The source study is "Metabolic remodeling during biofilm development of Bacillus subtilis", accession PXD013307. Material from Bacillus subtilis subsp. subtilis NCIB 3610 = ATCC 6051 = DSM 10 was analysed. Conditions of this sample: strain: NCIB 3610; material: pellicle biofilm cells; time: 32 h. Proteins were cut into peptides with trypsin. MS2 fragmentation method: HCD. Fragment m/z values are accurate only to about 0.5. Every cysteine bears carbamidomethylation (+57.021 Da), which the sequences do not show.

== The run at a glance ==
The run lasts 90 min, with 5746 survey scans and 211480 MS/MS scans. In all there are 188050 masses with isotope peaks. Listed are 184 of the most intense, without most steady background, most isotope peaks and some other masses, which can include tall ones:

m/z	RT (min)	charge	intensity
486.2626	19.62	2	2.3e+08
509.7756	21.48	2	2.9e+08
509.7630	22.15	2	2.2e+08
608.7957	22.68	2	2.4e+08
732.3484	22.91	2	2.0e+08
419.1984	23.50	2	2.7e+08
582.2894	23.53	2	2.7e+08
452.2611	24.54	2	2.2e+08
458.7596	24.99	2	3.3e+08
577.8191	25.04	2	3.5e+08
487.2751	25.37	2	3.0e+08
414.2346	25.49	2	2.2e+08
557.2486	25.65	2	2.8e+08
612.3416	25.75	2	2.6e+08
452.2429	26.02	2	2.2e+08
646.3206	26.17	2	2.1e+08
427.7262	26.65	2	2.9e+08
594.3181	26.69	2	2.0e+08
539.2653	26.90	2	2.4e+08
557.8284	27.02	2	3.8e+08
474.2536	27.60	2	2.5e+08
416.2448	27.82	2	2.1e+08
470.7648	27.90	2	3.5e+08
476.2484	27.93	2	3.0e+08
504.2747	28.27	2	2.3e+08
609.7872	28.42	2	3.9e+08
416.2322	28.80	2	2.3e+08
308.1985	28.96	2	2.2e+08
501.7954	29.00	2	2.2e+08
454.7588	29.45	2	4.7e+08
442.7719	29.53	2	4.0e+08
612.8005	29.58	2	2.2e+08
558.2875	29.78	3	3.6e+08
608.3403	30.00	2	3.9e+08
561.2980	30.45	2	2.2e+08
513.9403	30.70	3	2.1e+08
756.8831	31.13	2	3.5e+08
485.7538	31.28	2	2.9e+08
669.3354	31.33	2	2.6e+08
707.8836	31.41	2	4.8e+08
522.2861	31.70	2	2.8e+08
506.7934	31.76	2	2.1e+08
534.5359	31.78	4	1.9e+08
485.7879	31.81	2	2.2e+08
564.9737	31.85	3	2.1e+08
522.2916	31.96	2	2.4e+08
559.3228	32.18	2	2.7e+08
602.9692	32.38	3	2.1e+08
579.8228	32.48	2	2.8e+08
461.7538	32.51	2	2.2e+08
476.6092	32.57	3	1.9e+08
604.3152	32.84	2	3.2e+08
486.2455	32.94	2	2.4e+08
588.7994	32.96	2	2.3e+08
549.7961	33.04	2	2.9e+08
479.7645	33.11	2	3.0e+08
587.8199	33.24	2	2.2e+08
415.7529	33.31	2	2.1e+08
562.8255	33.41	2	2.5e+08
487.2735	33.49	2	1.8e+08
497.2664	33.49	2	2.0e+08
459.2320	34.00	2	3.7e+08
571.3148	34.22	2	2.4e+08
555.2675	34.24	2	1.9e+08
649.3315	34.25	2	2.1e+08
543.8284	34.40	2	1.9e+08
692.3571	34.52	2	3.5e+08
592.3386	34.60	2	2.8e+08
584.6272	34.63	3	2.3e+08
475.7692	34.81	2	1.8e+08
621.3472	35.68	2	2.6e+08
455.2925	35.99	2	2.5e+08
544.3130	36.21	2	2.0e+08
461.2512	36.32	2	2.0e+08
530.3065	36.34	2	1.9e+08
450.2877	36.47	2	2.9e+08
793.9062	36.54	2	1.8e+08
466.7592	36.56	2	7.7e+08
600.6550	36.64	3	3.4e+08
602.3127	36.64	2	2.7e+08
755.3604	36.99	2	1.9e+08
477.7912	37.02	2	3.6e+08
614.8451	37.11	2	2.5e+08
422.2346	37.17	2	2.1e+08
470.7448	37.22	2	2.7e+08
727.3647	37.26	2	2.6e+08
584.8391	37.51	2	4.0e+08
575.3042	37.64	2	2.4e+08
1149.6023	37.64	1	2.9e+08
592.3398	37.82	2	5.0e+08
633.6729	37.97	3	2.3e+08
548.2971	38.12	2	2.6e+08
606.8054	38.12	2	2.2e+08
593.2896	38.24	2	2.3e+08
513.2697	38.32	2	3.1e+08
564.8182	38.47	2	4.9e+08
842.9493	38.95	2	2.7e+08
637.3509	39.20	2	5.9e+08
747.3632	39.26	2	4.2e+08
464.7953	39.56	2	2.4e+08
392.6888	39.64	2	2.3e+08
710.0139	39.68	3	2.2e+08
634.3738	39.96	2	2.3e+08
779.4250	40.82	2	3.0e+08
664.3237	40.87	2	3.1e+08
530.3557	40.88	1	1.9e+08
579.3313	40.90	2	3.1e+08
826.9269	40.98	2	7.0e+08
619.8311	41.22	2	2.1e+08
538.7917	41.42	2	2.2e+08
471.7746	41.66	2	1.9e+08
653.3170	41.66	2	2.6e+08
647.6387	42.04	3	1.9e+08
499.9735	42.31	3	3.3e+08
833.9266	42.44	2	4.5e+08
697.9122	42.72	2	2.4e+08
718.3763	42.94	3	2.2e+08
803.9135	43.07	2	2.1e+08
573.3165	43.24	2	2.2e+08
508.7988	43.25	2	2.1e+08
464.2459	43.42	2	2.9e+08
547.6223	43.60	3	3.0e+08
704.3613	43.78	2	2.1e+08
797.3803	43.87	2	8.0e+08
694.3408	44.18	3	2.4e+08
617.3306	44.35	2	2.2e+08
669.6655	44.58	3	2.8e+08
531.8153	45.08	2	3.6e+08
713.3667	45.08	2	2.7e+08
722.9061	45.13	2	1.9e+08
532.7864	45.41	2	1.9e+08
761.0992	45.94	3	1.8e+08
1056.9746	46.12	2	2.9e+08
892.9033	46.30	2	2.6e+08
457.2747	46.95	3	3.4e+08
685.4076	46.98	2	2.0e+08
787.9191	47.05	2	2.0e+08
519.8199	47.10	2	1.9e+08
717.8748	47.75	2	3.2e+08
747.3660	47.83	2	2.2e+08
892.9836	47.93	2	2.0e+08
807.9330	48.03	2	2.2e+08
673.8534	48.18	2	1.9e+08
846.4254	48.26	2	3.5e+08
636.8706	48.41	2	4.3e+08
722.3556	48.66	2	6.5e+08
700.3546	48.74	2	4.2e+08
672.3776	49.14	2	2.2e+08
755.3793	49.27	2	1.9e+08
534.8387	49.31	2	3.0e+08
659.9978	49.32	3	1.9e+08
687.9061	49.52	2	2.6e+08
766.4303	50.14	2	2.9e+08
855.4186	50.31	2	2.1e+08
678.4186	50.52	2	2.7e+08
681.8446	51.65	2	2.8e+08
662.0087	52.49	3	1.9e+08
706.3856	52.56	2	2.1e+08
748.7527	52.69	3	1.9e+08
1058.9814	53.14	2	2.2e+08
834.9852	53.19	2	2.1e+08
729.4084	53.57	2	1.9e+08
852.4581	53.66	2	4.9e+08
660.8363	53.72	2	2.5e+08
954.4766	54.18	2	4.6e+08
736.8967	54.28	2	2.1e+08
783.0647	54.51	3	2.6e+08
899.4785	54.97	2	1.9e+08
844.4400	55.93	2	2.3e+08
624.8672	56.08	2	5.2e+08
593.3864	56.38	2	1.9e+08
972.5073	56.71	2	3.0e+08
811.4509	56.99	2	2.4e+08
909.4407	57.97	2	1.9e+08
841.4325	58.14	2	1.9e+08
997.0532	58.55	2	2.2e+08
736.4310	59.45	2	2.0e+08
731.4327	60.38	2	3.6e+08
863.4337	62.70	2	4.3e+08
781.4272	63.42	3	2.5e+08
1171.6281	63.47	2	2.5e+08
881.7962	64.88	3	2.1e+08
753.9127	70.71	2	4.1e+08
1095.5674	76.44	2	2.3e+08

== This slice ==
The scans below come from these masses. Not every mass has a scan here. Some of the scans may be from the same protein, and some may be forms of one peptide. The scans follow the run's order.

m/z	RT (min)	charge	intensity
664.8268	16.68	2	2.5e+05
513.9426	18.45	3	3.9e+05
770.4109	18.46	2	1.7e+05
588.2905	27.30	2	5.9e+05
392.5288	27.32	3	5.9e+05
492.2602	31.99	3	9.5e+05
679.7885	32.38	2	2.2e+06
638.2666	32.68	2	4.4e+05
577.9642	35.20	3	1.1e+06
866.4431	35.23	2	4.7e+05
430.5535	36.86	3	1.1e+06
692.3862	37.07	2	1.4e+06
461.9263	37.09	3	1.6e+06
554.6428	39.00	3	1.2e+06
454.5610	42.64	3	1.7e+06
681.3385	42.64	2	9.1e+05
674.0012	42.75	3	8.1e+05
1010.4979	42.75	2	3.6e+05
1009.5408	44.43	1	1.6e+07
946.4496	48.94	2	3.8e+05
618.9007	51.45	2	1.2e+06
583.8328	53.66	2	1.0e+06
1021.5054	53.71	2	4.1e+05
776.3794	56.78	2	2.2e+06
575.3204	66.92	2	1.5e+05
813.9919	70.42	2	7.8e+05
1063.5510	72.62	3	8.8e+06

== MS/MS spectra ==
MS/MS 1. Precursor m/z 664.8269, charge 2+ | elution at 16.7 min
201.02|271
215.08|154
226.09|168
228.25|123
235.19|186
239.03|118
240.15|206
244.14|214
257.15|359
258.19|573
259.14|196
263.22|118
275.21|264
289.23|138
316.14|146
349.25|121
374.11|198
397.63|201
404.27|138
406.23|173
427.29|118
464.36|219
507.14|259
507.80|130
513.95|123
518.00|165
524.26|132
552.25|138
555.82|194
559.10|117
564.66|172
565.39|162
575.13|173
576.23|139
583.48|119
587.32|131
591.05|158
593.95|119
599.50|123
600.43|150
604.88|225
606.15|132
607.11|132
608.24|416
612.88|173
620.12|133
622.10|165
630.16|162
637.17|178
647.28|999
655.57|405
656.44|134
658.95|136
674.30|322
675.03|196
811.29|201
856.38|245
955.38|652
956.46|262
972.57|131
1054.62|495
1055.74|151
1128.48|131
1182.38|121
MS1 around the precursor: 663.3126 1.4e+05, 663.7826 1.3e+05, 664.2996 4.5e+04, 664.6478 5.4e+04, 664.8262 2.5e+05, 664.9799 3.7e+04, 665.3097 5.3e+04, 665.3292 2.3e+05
Proposed peptide: LSDSDHSGGVVQK
Confidence: very strong, 99%
Interpreted peaks:
955.38,b10
258.19,y2-NH3
1054.62,b11
608.24,y12^2+
655.57,prec-H2O^2+
257.15,y2-H2O
674.30,y7
201.02,b2
275.21,y2
956.46,b10 M+1
856.38,b9
811.29,y8
374.11,y3
637.17,b6-H2O
406.23,y8^2+
518.00,b5
1055.74,b11 M+1
316.14,b3
1128.48,y11
587.32,y6
1182.38,b12

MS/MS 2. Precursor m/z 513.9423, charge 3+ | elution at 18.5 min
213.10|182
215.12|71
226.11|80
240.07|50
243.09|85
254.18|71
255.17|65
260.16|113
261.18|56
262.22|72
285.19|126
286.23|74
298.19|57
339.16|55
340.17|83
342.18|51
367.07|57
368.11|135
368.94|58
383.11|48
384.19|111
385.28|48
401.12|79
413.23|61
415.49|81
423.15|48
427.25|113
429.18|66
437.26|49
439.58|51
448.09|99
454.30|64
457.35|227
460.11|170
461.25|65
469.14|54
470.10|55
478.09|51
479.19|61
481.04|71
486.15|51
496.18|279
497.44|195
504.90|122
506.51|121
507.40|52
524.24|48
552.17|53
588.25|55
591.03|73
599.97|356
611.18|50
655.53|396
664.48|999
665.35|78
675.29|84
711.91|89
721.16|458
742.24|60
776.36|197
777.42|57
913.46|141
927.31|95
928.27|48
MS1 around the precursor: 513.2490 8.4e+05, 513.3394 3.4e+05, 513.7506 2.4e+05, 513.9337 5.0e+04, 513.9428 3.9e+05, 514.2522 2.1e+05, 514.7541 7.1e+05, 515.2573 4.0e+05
Proposed peptide: VLEGEVHTSKPSTR
Confidence: very strong, 99%
Interpreted peaks:
664.48,y12^2+
721.16,y13^2+
655.53,y12-H2O^2+
599.97,y11^2+
457.35,y8^2+
776.36,y7
213.10,b2
460.11,y4
913.46,y8
711.91,y13-H2O^2+
675.29,y6
461.25,y4 M+1
777.42,y7 M+1
588.25,y5
342.18,b3

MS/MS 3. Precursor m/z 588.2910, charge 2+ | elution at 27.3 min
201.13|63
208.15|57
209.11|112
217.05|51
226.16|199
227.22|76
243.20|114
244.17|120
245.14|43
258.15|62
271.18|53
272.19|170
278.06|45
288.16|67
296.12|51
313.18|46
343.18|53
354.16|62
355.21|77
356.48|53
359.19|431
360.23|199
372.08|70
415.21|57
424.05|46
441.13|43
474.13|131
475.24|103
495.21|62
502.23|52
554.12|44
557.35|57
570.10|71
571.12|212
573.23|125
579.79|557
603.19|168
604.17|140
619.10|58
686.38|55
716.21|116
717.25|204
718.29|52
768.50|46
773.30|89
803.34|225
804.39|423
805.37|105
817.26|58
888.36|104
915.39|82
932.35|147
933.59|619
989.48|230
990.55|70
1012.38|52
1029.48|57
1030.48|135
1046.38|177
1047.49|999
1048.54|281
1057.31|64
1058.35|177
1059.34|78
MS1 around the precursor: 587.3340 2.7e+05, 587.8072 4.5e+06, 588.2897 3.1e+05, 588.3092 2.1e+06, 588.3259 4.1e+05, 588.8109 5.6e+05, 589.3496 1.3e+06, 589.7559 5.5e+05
Proposed peptide: SVTDSIASHMK
Confidence: strong, 90%
Interpreted peaks:
989.48,y9
603.19,b6
573.23,y5
888.36,y8
773.30,y7
990.55,y9 M+1
288.16,b3
495.21,y9^2+
1029.48,b10
415.21,y3
686.38,y6
502.23,y4
278.06,y2

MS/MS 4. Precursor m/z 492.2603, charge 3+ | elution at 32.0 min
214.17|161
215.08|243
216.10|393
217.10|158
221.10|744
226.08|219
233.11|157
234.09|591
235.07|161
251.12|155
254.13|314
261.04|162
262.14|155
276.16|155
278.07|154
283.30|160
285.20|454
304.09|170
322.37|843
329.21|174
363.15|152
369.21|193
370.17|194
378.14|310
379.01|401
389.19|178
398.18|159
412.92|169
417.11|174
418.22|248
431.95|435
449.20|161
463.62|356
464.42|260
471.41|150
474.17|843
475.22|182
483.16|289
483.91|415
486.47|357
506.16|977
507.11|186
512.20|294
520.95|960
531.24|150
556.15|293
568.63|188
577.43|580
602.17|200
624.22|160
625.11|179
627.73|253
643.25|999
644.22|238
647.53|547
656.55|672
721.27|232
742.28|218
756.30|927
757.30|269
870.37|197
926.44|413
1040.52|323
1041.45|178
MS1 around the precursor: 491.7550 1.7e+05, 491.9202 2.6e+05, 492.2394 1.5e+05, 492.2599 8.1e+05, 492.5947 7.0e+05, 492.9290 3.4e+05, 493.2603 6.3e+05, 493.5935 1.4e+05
Proposed peptide: YGTLNGIIHGAGSSK
Confidence: very strong, 99%
Interpreted peaks:
643.25,y7
506.16,y6
520.95,y11^2+
756.30,y8
322.37,y7^2+
221.10,b2
656.55,y14^2+
234.09,y2
577.43,y12^2+
926.44,y10
379.01,y8^2+
486.47,prec-H2O^3+
463.62,y10^2+
1040.52,y11
378.14,y4
757.30,y8 M+1
627.73,y13^2+
644.22,y7 M+1
507.11,y6 M+1
1041.45,y11 M+1
417.11,b4-H2O or b8^2+
304.09,b3-H2O or y3-NH3
449.20,y5
531.24,b5-H2O

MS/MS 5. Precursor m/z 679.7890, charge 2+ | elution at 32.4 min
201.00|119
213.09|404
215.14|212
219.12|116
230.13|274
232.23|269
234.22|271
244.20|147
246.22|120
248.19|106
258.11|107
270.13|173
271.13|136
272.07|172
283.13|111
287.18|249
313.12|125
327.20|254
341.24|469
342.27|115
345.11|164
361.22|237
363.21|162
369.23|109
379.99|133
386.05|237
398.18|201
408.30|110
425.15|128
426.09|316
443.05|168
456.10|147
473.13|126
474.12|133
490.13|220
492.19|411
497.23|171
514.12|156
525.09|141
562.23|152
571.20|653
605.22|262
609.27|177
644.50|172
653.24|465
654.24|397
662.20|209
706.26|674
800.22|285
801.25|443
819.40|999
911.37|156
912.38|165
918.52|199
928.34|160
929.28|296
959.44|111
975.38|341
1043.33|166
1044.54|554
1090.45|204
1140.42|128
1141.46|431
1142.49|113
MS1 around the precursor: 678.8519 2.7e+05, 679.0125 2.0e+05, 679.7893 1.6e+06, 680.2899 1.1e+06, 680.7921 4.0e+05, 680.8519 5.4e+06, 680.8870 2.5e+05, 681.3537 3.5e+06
Proposed peptide: MSPDQFYEEGR
Confidence: very strong, 99%
Interpreted peaks:
706.26,b6
571.20,y9^2+
653.24,y5
800.22,y6
232.23,y2
327.20,y5^2+
361.22,y3
490.13,y4
215.14,y2-NH3
1043.33,y8
928.34,y7
911.37,y7-NH3
1140.42,y9
473.13,y4-NH3
201.00,b2-H2O
219.12,b2

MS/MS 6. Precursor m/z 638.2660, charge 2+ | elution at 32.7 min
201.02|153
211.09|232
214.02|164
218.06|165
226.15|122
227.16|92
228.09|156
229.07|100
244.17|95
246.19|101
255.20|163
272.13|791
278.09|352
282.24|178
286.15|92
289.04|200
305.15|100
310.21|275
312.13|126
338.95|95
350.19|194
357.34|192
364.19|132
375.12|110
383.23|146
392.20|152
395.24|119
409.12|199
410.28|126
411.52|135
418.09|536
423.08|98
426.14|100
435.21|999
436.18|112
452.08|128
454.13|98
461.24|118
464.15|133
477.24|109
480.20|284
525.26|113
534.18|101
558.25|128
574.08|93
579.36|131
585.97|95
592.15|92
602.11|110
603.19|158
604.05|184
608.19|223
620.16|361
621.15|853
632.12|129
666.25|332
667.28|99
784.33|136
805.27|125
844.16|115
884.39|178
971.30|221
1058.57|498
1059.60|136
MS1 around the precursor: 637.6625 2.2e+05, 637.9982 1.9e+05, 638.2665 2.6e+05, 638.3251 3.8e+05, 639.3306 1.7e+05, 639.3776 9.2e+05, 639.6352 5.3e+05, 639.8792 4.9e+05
Proposed peptide: GCSSSMWAYAR
Confidence: very strong, 99%
Interpreted peaks:
1058.57,y9
666.25,y5
480.20,y4
971.30,y8
409.12,y3
884.39,y7
218.06,b2
228.09,y2-H2O
392.20,b4 or y3-NH3
1059.60,y9 M+1
246.19,y2
305.15,b3
667.28,y5 M+1
592.15,b6-H2O

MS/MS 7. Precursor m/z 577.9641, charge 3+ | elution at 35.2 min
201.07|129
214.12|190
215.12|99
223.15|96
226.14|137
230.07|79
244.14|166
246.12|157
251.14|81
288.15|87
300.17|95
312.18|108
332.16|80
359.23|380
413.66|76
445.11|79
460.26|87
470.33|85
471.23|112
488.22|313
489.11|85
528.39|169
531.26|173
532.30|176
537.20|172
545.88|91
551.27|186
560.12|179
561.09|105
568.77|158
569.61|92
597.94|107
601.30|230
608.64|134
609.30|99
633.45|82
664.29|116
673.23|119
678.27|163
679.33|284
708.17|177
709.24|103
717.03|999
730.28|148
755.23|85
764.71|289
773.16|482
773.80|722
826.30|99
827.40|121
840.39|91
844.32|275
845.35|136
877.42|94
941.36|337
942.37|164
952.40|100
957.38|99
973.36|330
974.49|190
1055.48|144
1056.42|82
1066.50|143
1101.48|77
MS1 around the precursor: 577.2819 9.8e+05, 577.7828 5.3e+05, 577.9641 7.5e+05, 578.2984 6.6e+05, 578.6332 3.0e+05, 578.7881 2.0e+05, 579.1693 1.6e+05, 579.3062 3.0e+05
Proposed peptide: SVLSEDKENELEALR
Confidence: very strong, 99%
Interpreted peaks:
717.03,y12^2+
773.80,y13^2+
359.23,y3
973.36,y8
488.22,y4
844.32,y7
601.30,y5
974.49,y8 M+1
551.27,y9^2+
678.27,b12-H2O^2+
730.28,y6
845.35,y7 M+1
827.40,y7-NH3
673.23,y11^2+
471.23,y4-NH3
609.30,y10^2+
300.17,b3
288.15,y2
489.11,y4 M+1
445.11,b8^2+
1101.48,y9
413.66,y7-H2O^2+

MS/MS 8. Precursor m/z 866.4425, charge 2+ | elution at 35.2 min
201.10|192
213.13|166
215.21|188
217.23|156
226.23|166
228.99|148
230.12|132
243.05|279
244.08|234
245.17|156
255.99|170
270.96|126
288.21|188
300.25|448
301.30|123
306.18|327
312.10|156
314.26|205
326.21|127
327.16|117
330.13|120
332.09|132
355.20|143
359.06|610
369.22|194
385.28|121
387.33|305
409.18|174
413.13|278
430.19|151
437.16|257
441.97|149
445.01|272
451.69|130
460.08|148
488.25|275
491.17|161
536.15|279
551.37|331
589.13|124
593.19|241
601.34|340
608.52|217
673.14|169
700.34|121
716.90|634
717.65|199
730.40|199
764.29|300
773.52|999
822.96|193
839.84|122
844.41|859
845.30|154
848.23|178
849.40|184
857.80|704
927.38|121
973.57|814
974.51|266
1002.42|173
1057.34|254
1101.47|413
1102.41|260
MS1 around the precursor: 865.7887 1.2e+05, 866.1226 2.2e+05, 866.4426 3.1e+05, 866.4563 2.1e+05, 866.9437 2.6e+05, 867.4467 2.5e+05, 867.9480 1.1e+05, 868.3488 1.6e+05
The same neutral mass as scan 7, at another charge and at about the same time. The peaks in common include that scan's y5, y6, y7, y8, y9, y9^2+, y12^2+ and y13^2+.
Proposed peptide: SVLSEDKENELEALR
Confidence: very strong, 99%
Interpreted peaks:
773.52,y13^2+
844.41,y7
973.57,y8
857.80,prec-H2O^2+
716.90,y12^2+
359.06,y3
300.25,b3
1101.47,y9
601.34,y5
551.37,y9^2+
387.33,b4
488.25,y4
974.51,y8 M+1
1102.41,y9 M+1
730.40,y6
369.22,b4-H2O
822.96,y14^2+
288.21,y2
1002.42,b9
845.30,y7 M+1

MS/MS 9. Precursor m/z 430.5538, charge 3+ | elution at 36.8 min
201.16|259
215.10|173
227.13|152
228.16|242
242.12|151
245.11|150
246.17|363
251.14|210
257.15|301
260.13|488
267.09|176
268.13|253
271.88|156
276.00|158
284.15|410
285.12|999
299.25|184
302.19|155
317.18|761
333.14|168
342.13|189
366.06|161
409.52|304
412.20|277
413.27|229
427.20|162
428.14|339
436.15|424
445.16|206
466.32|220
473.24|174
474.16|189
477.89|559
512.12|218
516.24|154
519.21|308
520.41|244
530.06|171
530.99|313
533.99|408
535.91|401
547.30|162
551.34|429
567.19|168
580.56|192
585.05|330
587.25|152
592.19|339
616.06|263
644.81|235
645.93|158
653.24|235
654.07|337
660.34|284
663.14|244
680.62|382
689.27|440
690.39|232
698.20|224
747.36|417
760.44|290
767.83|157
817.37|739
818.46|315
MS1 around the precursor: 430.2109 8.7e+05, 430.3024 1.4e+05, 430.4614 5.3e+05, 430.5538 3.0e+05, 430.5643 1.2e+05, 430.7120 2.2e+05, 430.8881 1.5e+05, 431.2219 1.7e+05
Proposed peptide: GMFHGPAFQGIK
Confidence: very strong, 99%
Interpreted peaks:
317.18,y3
817.37,y8
477.89,y9^2+
260.13,y2
551.34,y10^2+
592.19,y5
818.46,y8 M+1
409.52,y8^2+
760.44,y7
698.20,b7
512.12,b5-H2O
445.16,y4 or a4
427.20,y4-H2O
242.12,y2-H2O

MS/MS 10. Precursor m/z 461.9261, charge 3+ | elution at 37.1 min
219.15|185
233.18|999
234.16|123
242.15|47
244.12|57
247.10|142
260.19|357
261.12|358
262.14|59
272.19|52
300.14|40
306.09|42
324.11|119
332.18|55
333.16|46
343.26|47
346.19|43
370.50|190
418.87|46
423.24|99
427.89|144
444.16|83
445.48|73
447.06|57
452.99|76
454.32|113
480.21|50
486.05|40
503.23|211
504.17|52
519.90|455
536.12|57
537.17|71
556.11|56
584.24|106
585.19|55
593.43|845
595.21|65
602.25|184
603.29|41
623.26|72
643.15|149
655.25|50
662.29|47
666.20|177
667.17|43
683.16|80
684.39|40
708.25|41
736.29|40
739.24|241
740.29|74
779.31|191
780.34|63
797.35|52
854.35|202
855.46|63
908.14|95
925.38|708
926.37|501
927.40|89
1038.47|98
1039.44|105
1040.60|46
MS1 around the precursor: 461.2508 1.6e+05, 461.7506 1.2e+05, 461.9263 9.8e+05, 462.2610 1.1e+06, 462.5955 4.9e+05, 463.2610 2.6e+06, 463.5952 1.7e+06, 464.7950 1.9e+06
Proposed peptide: VVFIADHVNELK
Confidence: very strong, 99%
Interpreted peaks:
593.43,y10^2+
925.38,y8
926.37,y8 M+1
519.90,y9^2+
260.19,y2
739.24,y6
503.23,y4
854.35,y7
370.50,y6^2+
602.25,y5
643.15,y11^2+
427.89,y7^2+
247.10,y6^3+
454.32,y8-H2O^2+
584.24,y5-H2O or y10-H2O^2+
1038.47,y9
740.29,y6 M+1
855.46,y7 M+1
504.17,y4 M+1
242.15,y2-H2O
346.19,b3
603.29,y5 M+1

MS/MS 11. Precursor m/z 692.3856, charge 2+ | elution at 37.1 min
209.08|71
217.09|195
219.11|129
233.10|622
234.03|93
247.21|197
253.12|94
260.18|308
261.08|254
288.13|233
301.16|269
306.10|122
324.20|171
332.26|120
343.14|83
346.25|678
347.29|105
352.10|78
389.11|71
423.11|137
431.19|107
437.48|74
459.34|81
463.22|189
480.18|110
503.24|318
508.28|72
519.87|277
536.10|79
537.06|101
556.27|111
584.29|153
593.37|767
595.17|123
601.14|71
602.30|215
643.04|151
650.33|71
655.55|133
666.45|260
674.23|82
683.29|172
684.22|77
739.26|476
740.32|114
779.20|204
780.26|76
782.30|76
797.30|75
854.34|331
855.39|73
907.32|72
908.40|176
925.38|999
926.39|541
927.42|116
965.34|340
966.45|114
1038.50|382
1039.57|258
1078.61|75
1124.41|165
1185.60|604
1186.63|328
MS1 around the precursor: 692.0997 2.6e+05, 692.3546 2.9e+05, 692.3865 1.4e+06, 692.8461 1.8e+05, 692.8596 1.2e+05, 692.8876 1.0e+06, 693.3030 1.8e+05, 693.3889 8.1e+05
Same neutral mass as scan 10, in a different charge state and at about the same time. Recurring here: scan 10's y5, y6, y7, y8, y9, y9^2+, y10^2+ and y11^2+.
Proposed peptide: VVFIADHVNELK
Confidence: very strong, 99%
Interpreted peaks:
925.38,y8
593.37,y10^2+
346.25,b3
1185.60,y10
926.39,y8 M+1
739.26,y6
1038.50,y9
854.34,y7
1186.63,y10 M+1
503.24,y4
260.18,y2
519.87,y9^2+
1039.57,y9 M+1
602.30,y5
463.22,y8^2+
908.40,y8-NH3
683.29,prec-H2O^2+
1124.41,b10
584.29,y5-H2O or y10-H2O^2+
643.04,y11^2+
740.32,y6 M+1
431.19,a4
459.34,b4
782.30,b7
855.39,y7 M+1
907.32,y8-H2O
389.11,y3

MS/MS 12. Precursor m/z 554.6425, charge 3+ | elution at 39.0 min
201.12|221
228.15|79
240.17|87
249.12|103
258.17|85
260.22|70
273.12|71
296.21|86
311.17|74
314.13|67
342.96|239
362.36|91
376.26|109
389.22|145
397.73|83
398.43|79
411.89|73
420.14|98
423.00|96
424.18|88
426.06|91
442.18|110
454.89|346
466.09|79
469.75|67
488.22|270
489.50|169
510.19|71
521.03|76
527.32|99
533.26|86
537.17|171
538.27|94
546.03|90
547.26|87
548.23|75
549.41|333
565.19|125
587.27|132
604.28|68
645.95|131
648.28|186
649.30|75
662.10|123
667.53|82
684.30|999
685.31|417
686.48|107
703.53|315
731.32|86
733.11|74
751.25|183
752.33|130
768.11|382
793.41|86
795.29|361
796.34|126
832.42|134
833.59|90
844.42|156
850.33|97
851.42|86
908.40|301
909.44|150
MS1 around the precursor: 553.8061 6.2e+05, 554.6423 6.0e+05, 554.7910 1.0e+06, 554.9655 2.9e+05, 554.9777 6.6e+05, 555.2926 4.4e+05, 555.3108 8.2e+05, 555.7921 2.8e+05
Proposed peptide: LNHTVWVQPVVVDR
Confidence: very strong, 99%
Interpreted peaks:
684.30,y6
685.31,y6 M+1
549.41,y9^2+
488.22,y4
751.25,b6
389.22,y3
832.42,b7-H2O
587.27,y5
565.19,b5
376.26,b6^2+
850.33,b7
833.59,b7-H2O M+1
466.09,b4
228.15,b2
273.12,y2-NH3

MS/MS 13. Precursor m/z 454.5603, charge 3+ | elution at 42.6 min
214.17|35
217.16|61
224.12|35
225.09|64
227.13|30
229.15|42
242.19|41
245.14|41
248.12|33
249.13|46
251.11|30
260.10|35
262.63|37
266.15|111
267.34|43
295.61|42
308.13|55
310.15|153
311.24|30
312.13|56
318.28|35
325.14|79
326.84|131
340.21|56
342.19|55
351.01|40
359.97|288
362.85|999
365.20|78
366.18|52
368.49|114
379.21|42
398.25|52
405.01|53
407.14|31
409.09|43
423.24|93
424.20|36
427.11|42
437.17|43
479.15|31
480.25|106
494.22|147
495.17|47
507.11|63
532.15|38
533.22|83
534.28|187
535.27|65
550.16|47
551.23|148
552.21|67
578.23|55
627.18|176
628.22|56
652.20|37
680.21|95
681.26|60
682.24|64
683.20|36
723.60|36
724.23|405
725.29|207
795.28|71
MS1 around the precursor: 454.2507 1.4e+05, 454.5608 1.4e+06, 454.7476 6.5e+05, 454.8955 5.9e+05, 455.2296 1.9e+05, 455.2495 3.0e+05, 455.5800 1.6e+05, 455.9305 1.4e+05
Proposed peptide: GAHIDWMQLYK
Confidence: very strong, 99%
Interpreted peaks:
534.28,y4-NH3
310.15,y2
551.23,y4
494.22,b5
266.15,b3
680.21,b6
423.24,y3
533.22,y4-H2O
552.21,y4 M+1
535.27,y4-NH3 M+1
682.24,y5
495.17,b5 M+1
379.21,b4
683.20,y5 M+1
424.20,y3 M+1

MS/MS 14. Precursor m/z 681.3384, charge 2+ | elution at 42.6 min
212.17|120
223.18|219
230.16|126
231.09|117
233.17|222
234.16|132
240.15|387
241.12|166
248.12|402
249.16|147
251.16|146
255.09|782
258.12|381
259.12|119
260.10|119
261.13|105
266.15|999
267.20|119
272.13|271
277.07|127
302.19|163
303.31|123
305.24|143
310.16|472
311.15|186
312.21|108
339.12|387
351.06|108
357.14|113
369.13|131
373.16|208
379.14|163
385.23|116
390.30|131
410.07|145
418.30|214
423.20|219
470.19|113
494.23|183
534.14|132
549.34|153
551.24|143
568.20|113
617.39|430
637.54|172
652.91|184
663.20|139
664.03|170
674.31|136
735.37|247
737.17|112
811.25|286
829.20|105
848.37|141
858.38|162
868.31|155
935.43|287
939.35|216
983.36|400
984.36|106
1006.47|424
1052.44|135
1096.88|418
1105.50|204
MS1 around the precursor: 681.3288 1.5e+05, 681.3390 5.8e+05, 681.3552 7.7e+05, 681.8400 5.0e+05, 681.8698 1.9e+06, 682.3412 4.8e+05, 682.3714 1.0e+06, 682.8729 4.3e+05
Same neutral mass as scan 13, in a different charge state and at about the same time. Shared peaks include scan 13's b3, b4, b5, y2, y3 and y4.
Proposed peptide: GAHIDWMQLYK
Confidence: very strong, 99%
Interpreted peaks:
266.15,b3
310.16,y2
617.39,y9^2+
248.12,b3-H2O
983.36,y7
811.25,b7
423.20,y3
939.35,b8
652.91,y10^2+
494.23,b5
379.14,b4
868.31,y6
551.24,y4
1052.44,b9
984.36,y7 M+1

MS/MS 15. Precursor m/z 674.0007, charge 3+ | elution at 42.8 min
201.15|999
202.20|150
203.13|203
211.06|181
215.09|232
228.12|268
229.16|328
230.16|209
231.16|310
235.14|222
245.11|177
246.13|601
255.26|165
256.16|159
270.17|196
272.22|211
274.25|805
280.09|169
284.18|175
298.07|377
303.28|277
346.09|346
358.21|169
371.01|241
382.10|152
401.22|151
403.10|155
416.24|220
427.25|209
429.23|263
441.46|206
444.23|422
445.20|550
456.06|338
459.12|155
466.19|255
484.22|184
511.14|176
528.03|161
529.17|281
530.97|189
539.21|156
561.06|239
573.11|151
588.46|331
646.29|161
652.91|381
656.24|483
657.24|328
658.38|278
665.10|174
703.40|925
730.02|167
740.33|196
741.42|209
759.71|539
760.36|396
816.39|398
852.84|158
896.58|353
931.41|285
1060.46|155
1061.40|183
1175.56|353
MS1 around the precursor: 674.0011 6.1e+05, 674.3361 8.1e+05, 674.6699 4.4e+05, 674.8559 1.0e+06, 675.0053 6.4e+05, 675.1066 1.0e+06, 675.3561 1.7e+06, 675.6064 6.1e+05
Proposed peptide: EVSWLTEDEDSAELIRK
Confidence: very strong, 99%
Interpreted peaks:
201.15,a2
703.40,y12^2+
759.71,y13^2+
816.39,y7
652.91,y11^2+
298.07,b3-H2O
896.58,y15^2+
1175.56,y10
588.46,y10^2+
229.16,b2
931.41,y8
529.17,y4
303.28,y2
466.19,y8^2+
416.24,y3
530.97,y9^2+
484.22,b4-H2O
211.06,b2-H2O
646.29,b11^2+
852.84,y14^2+
1060.46,y9

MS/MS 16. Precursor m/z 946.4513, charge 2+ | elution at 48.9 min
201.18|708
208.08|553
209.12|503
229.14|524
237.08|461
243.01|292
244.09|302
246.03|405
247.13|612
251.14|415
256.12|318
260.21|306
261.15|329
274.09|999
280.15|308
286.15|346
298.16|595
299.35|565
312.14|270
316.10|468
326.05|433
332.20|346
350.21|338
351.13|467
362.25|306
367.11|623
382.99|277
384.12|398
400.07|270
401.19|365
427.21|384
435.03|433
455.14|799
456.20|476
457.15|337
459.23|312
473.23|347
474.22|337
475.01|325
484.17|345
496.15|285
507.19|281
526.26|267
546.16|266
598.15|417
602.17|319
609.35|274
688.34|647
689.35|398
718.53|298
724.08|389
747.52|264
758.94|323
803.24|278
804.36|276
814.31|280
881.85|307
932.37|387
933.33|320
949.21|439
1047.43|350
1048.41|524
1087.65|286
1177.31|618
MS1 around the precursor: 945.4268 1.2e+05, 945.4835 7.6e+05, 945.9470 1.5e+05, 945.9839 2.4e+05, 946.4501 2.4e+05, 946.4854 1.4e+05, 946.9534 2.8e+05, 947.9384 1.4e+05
Compared with scan 15, this peptide measures about 128.09 Da lighter. Shared peaks include that scan's b2. Moved by the same mass: that scan's y4 to 401.19 (y3 here), y7 to 688.34 (y6 here), y8 to 803.24 (y7 here), y9 to 932.37 (y8 here), y10 to 1047.43 (y9 here).
Proposed peptide: EVSWLTEDEDSAELIR
Confidence: very strong, 99%
Interpreted peaks:
201.18,a2
688.34,y6
298.16,b3-H2O
229.14,b2
316.10,b3
932.37,y8
401.19,y3
1047.43,y9
484.17,b4-H2O
881.85,y15^2+
803.24,y7

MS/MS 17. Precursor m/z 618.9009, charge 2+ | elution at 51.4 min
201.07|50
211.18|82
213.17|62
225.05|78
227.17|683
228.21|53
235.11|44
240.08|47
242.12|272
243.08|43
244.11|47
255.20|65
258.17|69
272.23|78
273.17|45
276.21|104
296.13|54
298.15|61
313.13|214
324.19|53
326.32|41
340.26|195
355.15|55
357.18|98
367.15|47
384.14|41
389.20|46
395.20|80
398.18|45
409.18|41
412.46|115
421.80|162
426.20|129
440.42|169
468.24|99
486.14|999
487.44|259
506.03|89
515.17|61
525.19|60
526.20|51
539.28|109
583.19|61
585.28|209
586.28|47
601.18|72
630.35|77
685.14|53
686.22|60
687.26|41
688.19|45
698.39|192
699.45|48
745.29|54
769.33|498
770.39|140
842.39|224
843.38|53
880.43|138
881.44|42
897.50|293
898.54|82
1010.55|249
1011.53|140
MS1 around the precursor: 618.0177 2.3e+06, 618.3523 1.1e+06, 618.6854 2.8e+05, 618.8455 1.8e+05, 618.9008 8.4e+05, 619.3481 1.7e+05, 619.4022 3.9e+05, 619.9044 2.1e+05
Proposed peptide: IIIQAIVPLEK
Confidence: very strong, 99%
Interpreted peaks:
486.14,y4
227.17,b2
769.33,y7
897.50,y8
1010.55,y9
585.28,y5
340.26,b3
698.39,y6
770.39,y7 M+1
1011.53,y9 M+1
880.43,y8-NH3
539.28,b5
276.21,y2
468.24,b4
506.03,y9^2+
898.54,y8 M+1
258.17,y2-H2O
699.45,y6 M+1
586.28,y5 M+1
389.20,y3
881.44,y8-NH3 M+1

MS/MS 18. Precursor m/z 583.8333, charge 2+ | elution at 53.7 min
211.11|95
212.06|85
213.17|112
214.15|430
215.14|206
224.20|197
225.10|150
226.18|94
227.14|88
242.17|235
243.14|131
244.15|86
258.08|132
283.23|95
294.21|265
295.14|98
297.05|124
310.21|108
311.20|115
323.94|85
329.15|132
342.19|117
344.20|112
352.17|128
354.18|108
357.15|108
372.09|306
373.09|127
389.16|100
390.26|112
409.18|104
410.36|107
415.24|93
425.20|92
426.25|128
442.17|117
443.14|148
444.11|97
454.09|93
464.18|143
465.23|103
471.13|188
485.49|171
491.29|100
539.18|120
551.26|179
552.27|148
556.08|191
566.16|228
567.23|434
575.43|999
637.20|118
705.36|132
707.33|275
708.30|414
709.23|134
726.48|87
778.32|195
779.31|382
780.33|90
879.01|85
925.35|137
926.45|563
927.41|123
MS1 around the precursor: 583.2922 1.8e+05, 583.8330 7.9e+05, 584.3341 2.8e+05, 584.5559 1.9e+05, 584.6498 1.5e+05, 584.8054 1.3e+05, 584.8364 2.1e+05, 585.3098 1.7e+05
Proposed peptide: QLFAGVSGLFK
Confidence: very strong, 99%
Interpreted peaks:
214.15,a2
372.09,b3-NH3
707.33,y7
294.21,y2
242.17,b2
778.32,y8
551.26,y5
443.14,b4-NH3
464.18,y4
925.35,y9
442.17,b4-H2O
389.16,b3

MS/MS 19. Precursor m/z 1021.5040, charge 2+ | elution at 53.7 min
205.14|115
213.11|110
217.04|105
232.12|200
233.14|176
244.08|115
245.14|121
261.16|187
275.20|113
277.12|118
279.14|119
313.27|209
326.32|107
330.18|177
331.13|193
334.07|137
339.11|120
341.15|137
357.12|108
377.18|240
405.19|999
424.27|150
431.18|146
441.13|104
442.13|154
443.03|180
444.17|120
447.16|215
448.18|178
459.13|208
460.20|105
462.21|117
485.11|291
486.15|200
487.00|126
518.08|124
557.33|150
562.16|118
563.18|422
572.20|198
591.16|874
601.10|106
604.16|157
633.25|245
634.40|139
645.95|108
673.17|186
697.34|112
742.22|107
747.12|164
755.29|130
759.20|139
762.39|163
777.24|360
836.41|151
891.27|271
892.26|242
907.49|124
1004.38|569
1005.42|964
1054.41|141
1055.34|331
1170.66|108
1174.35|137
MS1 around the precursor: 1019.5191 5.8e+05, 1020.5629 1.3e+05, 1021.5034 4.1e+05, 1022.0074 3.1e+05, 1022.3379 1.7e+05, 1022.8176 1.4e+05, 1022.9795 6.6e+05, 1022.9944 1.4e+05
Proposed peptide: GFENSQLPDFAYTLQVGR
Confidence: strong, 90%
Interpreted peaks:
459.13,y4
232.12,y2
572.20,y5
331.13,y3
673.17,y6
442.13,y4-NH3
836.41,y7
431.18,b4-NH3
1054.41,y9
759.20,b7-NH3
334.07,b3
518.08,b5-NH3
907.49,y8
205.14,b2
441.13,y4-H2O

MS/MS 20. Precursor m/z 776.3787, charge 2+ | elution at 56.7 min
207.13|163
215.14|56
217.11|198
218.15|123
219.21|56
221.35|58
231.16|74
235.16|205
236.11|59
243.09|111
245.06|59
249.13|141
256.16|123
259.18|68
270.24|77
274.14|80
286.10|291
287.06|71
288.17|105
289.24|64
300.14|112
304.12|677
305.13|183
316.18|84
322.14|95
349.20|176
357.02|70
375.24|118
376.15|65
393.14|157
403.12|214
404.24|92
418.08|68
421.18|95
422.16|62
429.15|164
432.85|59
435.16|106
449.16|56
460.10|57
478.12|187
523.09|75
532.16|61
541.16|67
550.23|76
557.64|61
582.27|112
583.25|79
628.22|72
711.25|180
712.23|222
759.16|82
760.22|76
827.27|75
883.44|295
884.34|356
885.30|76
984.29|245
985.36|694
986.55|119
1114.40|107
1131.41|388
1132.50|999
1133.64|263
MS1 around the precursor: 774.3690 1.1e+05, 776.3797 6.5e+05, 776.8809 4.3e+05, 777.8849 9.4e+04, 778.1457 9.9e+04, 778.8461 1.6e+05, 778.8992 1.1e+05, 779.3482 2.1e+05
Proposed peptide: FSSVFTGDEFFLR
Confidence: very strong, 99%
Interpreted peaks:
304.12,b3-H2O
1131.41,y9
883.44,y7
984.29,y8
403.12,b4-H2O
235.16,b2
217.11,b2-H2O
711.25,y5
207.13,a2
393.14,a4
582.27,y4
1114.40,y9-NH3
435.16,y3
288.17,y2
322.14,b3
421.18,b4
550.23,b5-H2O
418.08,y3-NH3

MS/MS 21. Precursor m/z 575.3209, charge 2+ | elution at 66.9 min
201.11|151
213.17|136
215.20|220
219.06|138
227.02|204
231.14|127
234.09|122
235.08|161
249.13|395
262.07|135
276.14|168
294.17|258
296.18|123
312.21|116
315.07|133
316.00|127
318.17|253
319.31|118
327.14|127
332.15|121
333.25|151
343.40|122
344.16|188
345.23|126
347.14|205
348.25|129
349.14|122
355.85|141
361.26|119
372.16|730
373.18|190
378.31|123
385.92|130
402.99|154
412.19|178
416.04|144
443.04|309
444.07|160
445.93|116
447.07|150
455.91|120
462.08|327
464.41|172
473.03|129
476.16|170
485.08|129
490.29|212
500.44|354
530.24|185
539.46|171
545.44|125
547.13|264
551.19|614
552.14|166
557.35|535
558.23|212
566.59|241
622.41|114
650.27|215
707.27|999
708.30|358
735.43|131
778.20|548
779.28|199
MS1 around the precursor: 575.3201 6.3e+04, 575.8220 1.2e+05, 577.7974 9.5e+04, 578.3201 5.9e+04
Against scan 18, the neutral mass is about 17.02 Da lighter. Recurring here: that scan's y2, y5, y7 and y8. Moved by the same mass: scan 18's b3 to 372.16.
Proposed peptide: [Gln->pyro-Glu]-QLFAGVSGLFK
Confidence: strong, 95%
Interpreted peaks:
707.27,y7
372.16,b3
551.19,y5
778.20,y8
708.30,y7 M+1
443.04,b4
294.17,y2
650.27,y6
779.28,y8 M+1
373.18,b3 M+1
344.16,a3
276.14,y2-H2O or y5^2+
552.14,y5 M+1

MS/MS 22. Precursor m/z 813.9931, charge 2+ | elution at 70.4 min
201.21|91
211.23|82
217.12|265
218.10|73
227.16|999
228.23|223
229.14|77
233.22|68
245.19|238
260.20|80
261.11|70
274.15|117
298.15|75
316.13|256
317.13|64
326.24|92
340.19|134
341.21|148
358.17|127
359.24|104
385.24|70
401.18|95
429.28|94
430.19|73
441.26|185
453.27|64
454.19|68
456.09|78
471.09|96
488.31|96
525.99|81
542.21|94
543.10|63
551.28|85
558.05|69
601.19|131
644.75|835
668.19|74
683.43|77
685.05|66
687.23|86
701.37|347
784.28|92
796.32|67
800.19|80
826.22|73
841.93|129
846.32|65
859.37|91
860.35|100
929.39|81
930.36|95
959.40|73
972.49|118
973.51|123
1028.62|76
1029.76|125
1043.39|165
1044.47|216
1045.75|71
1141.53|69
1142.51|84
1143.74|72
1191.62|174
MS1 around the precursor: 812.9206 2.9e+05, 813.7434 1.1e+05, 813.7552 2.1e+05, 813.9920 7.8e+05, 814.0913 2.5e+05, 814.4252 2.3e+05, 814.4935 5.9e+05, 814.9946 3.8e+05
Proposed peptide: LILPFALEELEVIK
Confidence: very strong, 99%
Interpreted peaks:
227.16,b2
644.75,y11^2+
701.37,y12^2+
1043.39,y9
341.21,y3-H2O
340.19,b3
601.19,y5
972.49,y8
359.24,y3
488.31,y4
859.37,y7
260.20,y2

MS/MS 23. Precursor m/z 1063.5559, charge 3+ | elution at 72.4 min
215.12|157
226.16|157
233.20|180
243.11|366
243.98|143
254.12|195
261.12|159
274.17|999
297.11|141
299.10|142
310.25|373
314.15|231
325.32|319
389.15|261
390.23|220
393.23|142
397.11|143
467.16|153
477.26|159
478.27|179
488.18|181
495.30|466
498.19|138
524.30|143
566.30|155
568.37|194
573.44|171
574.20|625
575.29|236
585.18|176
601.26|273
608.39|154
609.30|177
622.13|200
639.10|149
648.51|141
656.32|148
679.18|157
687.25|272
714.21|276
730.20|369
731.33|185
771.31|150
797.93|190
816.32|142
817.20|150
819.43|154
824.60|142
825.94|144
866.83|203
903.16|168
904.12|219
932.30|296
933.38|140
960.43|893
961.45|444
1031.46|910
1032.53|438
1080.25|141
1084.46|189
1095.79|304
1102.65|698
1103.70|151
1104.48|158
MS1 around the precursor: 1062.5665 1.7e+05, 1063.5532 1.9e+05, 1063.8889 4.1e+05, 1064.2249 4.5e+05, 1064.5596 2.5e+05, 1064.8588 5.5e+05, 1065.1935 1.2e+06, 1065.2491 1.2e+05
Proposed peptide: GKPVLPGVAYLEMAYAAINQAAGSEIGQDVR
Confidence: very strong, 99%
Interpreted peaks:
274.17,y2
1031.46,y10
960.43,y9
1102.65,y11
574.20,y5
495.30,b5
961.45,y9 M+1
1032.53,y10 M+1
325.32,b7^2+
687.25,y6
389.15,y3
1084.46,y11-H2O
478.27,b5-NH3
477.26,b5-H2O
1104.48,y21^2+
819.43,b9
1103.70,y11 M+1
816.32,y7

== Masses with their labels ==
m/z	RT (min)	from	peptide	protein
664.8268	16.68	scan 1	LSDSDHSGGVVQK	pksJ
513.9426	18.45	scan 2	VLEGEVHTSKPSTR	pksJ
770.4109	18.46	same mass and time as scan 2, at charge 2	VLEGEVHTSKPSTR	pksJ
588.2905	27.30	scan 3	SVTDSIASHMK	pksJ
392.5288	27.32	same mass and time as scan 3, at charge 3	SVTDSIASHMK	pksJ
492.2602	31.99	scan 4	YGTLNGIIHGAGSSK	pksJ
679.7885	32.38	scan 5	MSPDQFYEEGR	pksJ
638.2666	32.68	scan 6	GCSSSMWAYAR	pksJ
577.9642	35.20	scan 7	SVLSEDKENELEALR	pksJ
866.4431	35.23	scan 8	SVLSEDKENELEALR	pksJ
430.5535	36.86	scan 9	GMFHGPAFQGIK	pksJ
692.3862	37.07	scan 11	VVFIADHVNELK	pksJ
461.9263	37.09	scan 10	VVFIADHVNELK	pksJ
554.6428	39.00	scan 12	LNHTVWVQPVVVDR	pksJ
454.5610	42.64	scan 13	GAHIDWMQLYK	pksJ
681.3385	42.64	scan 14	GAHIDWMQLYK	pksJ
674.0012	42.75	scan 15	EVSWLTEDEDSAELIRK	pksJ
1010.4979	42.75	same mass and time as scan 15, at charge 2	EVSWLTEDEDSAELIRK	pksJ
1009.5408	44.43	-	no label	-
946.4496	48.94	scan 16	EVSWLTEDEDSAELIR	pksJ
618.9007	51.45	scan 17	IIIQAIVPLEK	pksJ
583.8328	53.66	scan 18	QLFAGVSGLFK	pksJ
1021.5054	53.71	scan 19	GFENSQLPDFAYTLQVGR	pksJ
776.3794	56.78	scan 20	FSSVFTGDEFFLR	pksJ
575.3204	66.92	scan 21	[Gln->pyro-Glu]-QLFAGVSGLFK	pksJ
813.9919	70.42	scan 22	LILPFALEELEVIK	pksJ
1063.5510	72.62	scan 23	GKPVLPGVAYLEMAYAAINQAAGSEIGQDVR	pksJ

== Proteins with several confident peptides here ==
- Scans 1, 2, 3, 4, 5, 6, 7, 8, 9, 10, 11, 12, 13, 14, 15, 16, 17, 18, 19, 20, 21, 22 and 23: 19 peptides of Polyketide synthase PksJ (pksJ, P40806). These scans cover residues 2227-2244, 2251-2262, 2288-2304, 2321-2331, 2389-2401, 2407-2437, 2440-2453, 2517-2527, 2530-2541, 2594-2631, 2654-2667, 2704-2714, 2755-2765, 2768-2778, 2884-2898 and 2928-2942 of its 5043 residues.